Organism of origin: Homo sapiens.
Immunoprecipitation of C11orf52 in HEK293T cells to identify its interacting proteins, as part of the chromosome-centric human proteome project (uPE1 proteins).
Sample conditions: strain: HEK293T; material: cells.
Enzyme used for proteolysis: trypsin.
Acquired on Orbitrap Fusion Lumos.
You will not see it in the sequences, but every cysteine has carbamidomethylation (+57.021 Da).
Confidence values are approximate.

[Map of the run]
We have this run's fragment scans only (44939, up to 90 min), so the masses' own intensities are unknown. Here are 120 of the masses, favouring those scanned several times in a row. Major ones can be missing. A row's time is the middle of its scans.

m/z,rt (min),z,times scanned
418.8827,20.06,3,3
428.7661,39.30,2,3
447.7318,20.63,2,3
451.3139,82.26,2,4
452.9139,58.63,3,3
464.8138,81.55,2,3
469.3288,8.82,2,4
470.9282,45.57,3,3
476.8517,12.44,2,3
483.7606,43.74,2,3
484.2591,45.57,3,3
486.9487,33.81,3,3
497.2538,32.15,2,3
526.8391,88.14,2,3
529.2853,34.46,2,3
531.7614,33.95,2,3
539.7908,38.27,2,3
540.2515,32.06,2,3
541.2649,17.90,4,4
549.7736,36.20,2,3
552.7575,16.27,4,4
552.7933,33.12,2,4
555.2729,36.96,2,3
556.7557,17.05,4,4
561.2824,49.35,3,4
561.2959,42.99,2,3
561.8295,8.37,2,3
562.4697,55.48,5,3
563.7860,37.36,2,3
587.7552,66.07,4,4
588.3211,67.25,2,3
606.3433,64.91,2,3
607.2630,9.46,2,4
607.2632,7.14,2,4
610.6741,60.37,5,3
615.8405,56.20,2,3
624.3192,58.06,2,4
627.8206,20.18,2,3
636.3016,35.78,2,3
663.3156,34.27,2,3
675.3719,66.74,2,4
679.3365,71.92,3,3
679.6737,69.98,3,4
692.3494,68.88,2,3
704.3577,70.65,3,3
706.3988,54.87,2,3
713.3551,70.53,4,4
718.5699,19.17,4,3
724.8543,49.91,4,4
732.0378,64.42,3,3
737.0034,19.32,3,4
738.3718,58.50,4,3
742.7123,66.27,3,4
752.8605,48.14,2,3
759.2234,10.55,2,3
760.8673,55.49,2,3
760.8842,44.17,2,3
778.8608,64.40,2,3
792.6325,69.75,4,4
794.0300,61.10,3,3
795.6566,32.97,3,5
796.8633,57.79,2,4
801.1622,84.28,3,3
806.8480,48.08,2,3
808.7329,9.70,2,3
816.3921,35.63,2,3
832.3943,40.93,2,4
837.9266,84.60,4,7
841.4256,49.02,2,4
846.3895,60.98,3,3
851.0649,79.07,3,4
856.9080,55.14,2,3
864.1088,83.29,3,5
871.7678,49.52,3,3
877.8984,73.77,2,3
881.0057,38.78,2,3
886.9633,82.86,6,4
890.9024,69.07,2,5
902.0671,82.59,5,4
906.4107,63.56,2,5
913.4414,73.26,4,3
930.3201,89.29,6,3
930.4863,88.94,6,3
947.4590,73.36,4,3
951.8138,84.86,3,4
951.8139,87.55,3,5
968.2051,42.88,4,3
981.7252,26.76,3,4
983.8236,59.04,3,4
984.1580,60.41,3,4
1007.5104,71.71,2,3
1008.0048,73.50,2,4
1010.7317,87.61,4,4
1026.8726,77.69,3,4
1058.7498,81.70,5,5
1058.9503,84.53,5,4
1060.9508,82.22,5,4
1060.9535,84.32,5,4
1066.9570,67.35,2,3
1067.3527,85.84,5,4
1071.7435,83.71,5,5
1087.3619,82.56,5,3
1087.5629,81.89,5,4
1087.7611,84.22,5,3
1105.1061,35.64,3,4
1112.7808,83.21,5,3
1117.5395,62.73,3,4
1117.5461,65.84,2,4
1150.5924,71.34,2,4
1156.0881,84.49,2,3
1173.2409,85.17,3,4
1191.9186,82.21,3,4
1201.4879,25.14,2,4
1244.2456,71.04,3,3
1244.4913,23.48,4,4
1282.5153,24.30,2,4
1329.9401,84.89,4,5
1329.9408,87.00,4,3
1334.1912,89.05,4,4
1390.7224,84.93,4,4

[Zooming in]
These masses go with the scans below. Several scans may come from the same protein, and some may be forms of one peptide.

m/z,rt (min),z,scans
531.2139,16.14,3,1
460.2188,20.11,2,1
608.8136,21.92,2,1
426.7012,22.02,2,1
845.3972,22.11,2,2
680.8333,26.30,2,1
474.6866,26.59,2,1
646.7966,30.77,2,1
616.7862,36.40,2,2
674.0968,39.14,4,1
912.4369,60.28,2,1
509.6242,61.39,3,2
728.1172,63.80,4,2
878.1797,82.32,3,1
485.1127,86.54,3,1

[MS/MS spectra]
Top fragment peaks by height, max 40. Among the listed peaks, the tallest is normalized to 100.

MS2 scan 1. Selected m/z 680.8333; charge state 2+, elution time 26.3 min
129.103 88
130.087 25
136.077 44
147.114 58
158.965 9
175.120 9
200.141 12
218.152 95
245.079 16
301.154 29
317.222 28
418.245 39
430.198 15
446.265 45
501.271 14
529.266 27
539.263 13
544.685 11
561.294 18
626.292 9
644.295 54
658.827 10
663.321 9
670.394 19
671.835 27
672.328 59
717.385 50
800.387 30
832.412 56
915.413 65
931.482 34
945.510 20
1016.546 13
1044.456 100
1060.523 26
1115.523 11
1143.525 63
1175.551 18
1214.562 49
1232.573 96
Annotation: 1044.456 b10, 1232.573 y12, 218.152 y2, 129.103 y1-H2O, 915.413 b9, 1143.525 b11, 672.328 p-NH3 2+, 147.114 y1, 832.412 y8, 644.295 b6, 717.385 y7, 1214.562 b12, 446.265 y4, 931.482 y9, 800.387 b8, 301.154 b3, 317.222 y3, 671.835 p-H2O 2+, 529.266 b5, 1060.523 y10, 130.087 y1-NH3, 1175.551 y11, 561.294 y5, 245.079 int(DE), 430.198 b4, 501.271 a5, 200.141 y2-H2O
Candidate peptides:
  KGDEVDGVDEVAK, 0.99
Protein: Poly [ADP-ribose] polymerase 1 (PARP1, P09874)

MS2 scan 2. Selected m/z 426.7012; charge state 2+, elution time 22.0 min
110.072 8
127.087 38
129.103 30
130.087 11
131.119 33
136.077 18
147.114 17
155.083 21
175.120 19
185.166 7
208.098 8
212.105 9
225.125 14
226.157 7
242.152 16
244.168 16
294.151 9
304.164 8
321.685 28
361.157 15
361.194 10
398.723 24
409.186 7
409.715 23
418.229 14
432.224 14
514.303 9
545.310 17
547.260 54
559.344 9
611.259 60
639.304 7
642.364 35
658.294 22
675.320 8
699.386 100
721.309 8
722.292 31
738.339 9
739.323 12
Annotation: 611.259 y5, 547.260 y5-CH4SO, 722.292 y6-NH3, 129.103 y1-H2O, 147.114 y1, 242.152 b2, 361.157 y6-H2O 2+, 225.125 b2-NH3, 739.323 y6, 130.087 y1-NH3, 361.194 y3-CH4SO, 294.151 y2, 675.320 y6-CH4SO, 721.309 y6-H2O
Candidate peptides:
  LQGEMM[Oxidation]K, 0.95
Protein: Vesicle-associated membrane protein-associated protein A (VAPA, Q9P0L0)

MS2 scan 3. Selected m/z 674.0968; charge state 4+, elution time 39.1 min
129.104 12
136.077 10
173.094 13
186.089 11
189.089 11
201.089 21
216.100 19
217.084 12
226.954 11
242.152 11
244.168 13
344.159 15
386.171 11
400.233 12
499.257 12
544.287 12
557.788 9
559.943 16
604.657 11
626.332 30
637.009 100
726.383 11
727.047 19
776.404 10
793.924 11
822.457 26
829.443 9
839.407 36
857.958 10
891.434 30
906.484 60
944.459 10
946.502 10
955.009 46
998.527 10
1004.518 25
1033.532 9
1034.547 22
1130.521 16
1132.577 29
Annotation: 637.009 y18 3+, 906.484 y17 2+, 955.009 y18 2+, 626.332 y5, 822.457 y7, 1034.547 b21 2+, 201.089 b2, 173.094 a2, 400.233 y3, 499.257 b5, 604.657 y17 3+, 186.089 int(GQ), 386.171 b4, 242.152 int(QL), 793.924 y14 2+, 857.958 y16 2+, 998.527 y19 2+, 946.502 y18-NH3 2+, 829.443 y15 2+
Candidate peptides:
  AEGQLQASPPGAAEGHLEKPVPEPQR, 0.90
Protein: Isoform 2 of NADH dehydrogenase [ubiquinone] flavoprotein 3, mitochondrial (NDUFV3, P56181-2)
Likely interfering peptide: SQQLDSNVTMPK (2+), giving 216.100 b2, 244.168 y2, 344.159 b3, 776.404 y7, 891.434 y8, 1004.518 y9, 1132.577 y10

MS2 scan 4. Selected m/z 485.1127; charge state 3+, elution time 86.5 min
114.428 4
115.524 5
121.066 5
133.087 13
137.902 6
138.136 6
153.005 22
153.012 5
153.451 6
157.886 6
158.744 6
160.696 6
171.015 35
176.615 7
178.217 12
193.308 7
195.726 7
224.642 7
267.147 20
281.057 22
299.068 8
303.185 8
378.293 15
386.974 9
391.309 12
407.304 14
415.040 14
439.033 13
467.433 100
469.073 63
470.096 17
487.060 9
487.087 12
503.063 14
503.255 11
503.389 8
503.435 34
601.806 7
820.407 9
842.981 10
Annotation: none made
Candidate peptides: no confident match

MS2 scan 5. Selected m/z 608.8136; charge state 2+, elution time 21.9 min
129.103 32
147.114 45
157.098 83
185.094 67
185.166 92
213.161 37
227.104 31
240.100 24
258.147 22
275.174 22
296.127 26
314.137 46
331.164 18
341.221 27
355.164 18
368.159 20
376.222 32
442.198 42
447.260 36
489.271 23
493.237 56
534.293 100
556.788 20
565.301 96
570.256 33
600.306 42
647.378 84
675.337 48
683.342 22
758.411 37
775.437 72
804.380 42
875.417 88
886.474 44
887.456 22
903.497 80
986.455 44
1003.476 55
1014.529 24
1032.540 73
Annotation: 534.293 y5, 565.301 y10 2+, 647.378 y6, 157.098 a2, 903.497 y8, 1032.540 y9, 775.437 y7, 185.094 b2, 314.137 b3, 147.114 y1, 886.474 y8-NH3, 442.198 b4, 600.306 p-NH3 2+, 758.411 y7-NH3, 447.260 y4, 570.256 b5, 129.103 y1-H2O, 376.222 y3, 227.104 int(PE), 296.127 b3-H2O, 1014.529 y9-H2O, 258.147 y2-NH3, 683.342 b6, 275.174 y2, 556.788 y10-NH3 2+, 355.164 int(PEQ)
Candidate peptides:
  SPEQQLSATQK, 0.99
Protein: Importin subunit alpha-5 (KPNA1, P52294)
Likely interfering peptide: IVQAEGEAEAAK (2+), giving 213.161 b2, 341.221 b3, 489.271 y5, 675.337 y7, 804.380 y8, 875.417 y9, 1003.476 y10

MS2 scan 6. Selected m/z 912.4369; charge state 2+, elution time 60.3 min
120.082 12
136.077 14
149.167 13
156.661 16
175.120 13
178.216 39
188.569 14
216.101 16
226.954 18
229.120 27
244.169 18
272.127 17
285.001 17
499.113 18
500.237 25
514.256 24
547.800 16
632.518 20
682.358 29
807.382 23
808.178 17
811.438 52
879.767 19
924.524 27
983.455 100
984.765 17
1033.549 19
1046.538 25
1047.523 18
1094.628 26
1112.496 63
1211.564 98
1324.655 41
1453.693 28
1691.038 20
Annotation: 983.455 y9, 1211.564 y11, 1112.496 y10, 1324.655 y12, 682.358 y6, 1453.693 y13, 229.120 b2, 500.237 b5, 272.127 int(EAA), 136.077 Y immonium, 175.120 y1
Candidate peptides:
  VEAAEIVEGEDSAYSVR, 0.99
Protein: Filamin-C (FLNC, Q14315)

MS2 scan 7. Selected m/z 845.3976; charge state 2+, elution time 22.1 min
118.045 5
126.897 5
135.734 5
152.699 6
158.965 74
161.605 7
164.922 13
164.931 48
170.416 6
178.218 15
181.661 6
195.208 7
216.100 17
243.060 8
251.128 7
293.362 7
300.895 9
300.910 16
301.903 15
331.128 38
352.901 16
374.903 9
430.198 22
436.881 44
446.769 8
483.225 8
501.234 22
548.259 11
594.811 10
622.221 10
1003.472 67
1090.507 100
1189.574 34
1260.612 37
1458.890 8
Annotation: 1090.507 y9, 1003.472 y8, 331.128 b3, 1260.612 y11, 1189.574 y10, 501.234 b5, 430.198 b4, 216.100 b2, 483.225 b5-H2O
Candidate peptides:
  SQDVAVSPQQQQCSK, 0.90
Protein: Enhancer of mRNA-decapping protein 3 (EDC3, Q96F86)

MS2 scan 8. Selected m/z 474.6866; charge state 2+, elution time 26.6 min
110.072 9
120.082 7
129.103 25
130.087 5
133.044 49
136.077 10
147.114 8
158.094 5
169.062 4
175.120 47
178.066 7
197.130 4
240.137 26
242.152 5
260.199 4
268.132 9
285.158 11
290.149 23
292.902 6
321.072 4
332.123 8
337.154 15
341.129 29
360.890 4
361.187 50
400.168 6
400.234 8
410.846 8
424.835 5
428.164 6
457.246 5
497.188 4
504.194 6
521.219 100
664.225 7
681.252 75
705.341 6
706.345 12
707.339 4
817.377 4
Annotation: 521.219 y4, 681.252 y5, 361.187 y3, 133.044 C(cam) immonium, 175.120 y1, 341.129 y5 2+, 240.137 a3, 290.149 y2, 268.132 b3, 332.123 y5-H2O 2+, 664.225 y5-NH3, 400.168 a4, 504.194 y4-NH3, 428.164 b4, 158.094 y1-NH3, 169.062 b2, 321.072 int(CC)
Candidate peptides:
  [Gln->pyro-Glu]-QGVCCADR, 0.99
Protein: Progranulin (GRN, P28799)

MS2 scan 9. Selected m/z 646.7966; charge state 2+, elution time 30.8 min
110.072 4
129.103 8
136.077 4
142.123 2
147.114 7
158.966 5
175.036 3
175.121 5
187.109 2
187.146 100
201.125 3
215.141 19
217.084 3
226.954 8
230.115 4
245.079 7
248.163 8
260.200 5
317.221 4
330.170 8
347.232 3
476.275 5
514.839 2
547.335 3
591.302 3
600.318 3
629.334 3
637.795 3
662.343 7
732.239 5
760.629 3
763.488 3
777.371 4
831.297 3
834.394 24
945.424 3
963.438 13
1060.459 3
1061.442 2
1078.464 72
Annotation: 187.146 a2, 1078.464 y10, 834.394 y8, 215.141 b2, 963.438 y9, 330.170 b3, 129.103 y1-H2O, 248.163 y2, 662.343 y6, 147.114 y1, 245.079 int(DE), 476.275 y4, 777.371 y7, 945.424 y9-H2O, 201.125 int(VT), 637.795 p-H2O 2+, 217.084 int(DE-CO), 1060.459 y10-H2O, 591.302 y5, 347.232 y3, 1061.442 y10-NH3
Candidate peptides:
  TIDEGDADEVTK, 0.99
Protein: Lysine-specific demethylase 3B (KDM3B, Q7LBC6)

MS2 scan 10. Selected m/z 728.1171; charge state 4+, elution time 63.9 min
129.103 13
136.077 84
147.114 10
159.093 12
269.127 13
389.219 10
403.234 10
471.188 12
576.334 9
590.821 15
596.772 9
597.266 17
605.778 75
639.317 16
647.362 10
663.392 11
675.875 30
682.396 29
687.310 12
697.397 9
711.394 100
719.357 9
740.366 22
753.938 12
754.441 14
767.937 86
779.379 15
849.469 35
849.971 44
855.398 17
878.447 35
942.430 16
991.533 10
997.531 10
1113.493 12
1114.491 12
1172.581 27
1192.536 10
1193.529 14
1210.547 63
Annotation: none made
Candidate peptides: none found

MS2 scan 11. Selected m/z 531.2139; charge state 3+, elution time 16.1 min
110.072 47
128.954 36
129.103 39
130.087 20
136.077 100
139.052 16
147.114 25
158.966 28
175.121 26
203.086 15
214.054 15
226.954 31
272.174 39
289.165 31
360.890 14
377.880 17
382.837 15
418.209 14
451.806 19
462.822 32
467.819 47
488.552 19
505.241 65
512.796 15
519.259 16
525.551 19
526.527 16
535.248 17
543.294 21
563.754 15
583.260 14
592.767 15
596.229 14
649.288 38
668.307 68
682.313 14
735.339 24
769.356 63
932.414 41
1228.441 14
Annotation: 136.077 Y immonium, 668.307 y5, 505.241 y4, 769.356 y6, 110.072 H immonium, 932.414 y7, 649.288 y11 2+, 289.165 y2, 175.121 y1, 535.248 y8 2+, 563.754 y9 2+, 596.229 b6-CH4SO, 418.209 y3, 583.260 y10-H2O 2+
Candidate peptides:
  M[Oxidation]M[Oxidation]NGGHYTYSENR, 0.99
Protein: Parkinson disease protein 7 (PARK7, Q99497)

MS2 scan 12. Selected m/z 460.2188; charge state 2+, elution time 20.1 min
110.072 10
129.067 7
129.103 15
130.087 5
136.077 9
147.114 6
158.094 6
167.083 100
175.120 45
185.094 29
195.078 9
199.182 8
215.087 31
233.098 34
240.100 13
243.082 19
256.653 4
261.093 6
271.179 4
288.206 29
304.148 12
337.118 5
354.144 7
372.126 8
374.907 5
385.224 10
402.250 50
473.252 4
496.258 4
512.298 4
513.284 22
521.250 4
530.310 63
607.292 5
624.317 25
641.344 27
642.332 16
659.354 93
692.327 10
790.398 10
Annotation: 659.354 y5, 530.310 y4, 402.250 y3, 175.120 y1, 233.098 a2, 641.344 y5-H2O, 513.284 y4-NH3, 243.082 b2-H2O, 642.332 y5-NH3, 385.224 y3-NH3, 372.126 b3-H2O, 261.093 b2, 158.094 y1-NH3, 512.298 y4-H2O
Candidate peptides:
  MEEQQVR, 0.60
  EMEQQVR, 0.35
The peaks leave doubt about the order of one residue pair.
Protein: Structural maintenance of chromosomes protein 6 (SMC6, Q96SB8), if the peptide is right

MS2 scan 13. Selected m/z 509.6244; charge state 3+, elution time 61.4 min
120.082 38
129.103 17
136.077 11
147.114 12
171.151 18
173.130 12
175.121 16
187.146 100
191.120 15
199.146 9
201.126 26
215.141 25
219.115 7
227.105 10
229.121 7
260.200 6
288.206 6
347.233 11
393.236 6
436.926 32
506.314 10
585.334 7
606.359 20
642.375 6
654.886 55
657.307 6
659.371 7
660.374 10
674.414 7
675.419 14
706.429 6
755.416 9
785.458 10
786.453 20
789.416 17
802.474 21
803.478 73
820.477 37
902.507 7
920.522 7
Annotation: 654.886 y11 2+, 120.082 F immonium, 436.926 y11 3+, 606.359 y10 2+, 789.416 y6, 175.121 y1, 191.120 a2, 902.507 y7, 219.115 b2, 288.206 y2
Candidate peptides:
  FAPPLVIKEDELR, 0.98
Protein: Ornithine aminotransferase, mitochondrial (OAT, P04181)

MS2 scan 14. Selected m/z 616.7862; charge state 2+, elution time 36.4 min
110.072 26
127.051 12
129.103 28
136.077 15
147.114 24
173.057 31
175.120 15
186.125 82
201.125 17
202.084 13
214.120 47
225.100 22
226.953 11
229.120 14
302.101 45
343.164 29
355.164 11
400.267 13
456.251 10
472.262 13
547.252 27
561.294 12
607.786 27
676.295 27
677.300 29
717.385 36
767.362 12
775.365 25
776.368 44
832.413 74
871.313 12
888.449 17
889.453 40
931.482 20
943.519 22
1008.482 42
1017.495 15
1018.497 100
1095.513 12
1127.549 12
Against scan 1, this peptide measures about 128.09 Da lighter. The peaks in common include that scan's y1, y5, y7, y8 and y9. Shifted by that mass: scan 1's b3 to 173.057 (b2 here), b4 to 302.101 (b3 here).
Annotation: 832.413 y8, 302.101 b3, 717.385 y7, 173.057 b2, 129.103 y1-H2O, 607.786 p-H2O 2+, 147.114 y1, 931.482 y9, 201.125 y2-NH3, 561.294 y5
Candidate peptides:
  GDEVDGVDEVAK, 0.99
Protein: Poly [ADP-ribose] polymerase 1 (PARP1, P09874)

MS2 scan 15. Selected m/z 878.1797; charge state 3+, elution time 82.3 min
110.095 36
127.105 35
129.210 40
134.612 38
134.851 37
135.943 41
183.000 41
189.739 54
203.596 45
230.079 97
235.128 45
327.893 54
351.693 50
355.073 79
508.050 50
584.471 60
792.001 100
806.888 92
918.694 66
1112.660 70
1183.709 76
Annotation: none made
Candidate peptides: unidentified

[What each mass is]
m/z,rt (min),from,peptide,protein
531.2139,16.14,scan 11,M[Oxidation]M[Oxidation]NGGHYTYSENR,PARK7
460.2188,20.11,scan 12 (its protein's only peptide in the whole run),MEEQQVR (uncertain),"SMC6, if the peptide is right (rests on one peptide)"
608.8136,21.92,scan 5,SPEQQLSATQK,KPNA1
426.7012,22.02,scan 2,LQGEMM[Oxidation]K,VAPA
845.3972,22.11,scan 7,SQDVAVSPQQQQCSK,EDC3
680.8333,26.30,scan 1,KGDEVDGVDEVAK,PARP1
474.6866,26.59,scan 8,[Gln->pyro-Glu]-QGVCCADR,GRN
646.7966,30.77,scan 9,TIDEGDADEVTK,KDM3B
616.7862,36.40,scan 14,GDEVDGVDEVAK,PARP1
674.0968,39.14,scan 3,AEGQLQASPPGAAEGHLEKPVPEPQR,NDUFV3
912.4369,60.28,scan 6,VEAAEIVEGEDSAYSVR,FLNC
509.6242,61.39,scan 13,FAPPLVIKEDELR,OAT
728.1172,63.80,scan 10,unknown,-
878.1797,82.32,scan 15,unknown,-
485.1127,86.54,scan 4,unknown,-

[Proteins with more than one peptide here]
- Scans 1 and 14: 2 peptides of Poly [ADP-ribose] polymerase 1 (PARP1, P09874). These scans cover residues 209-221 of its 1014 residues.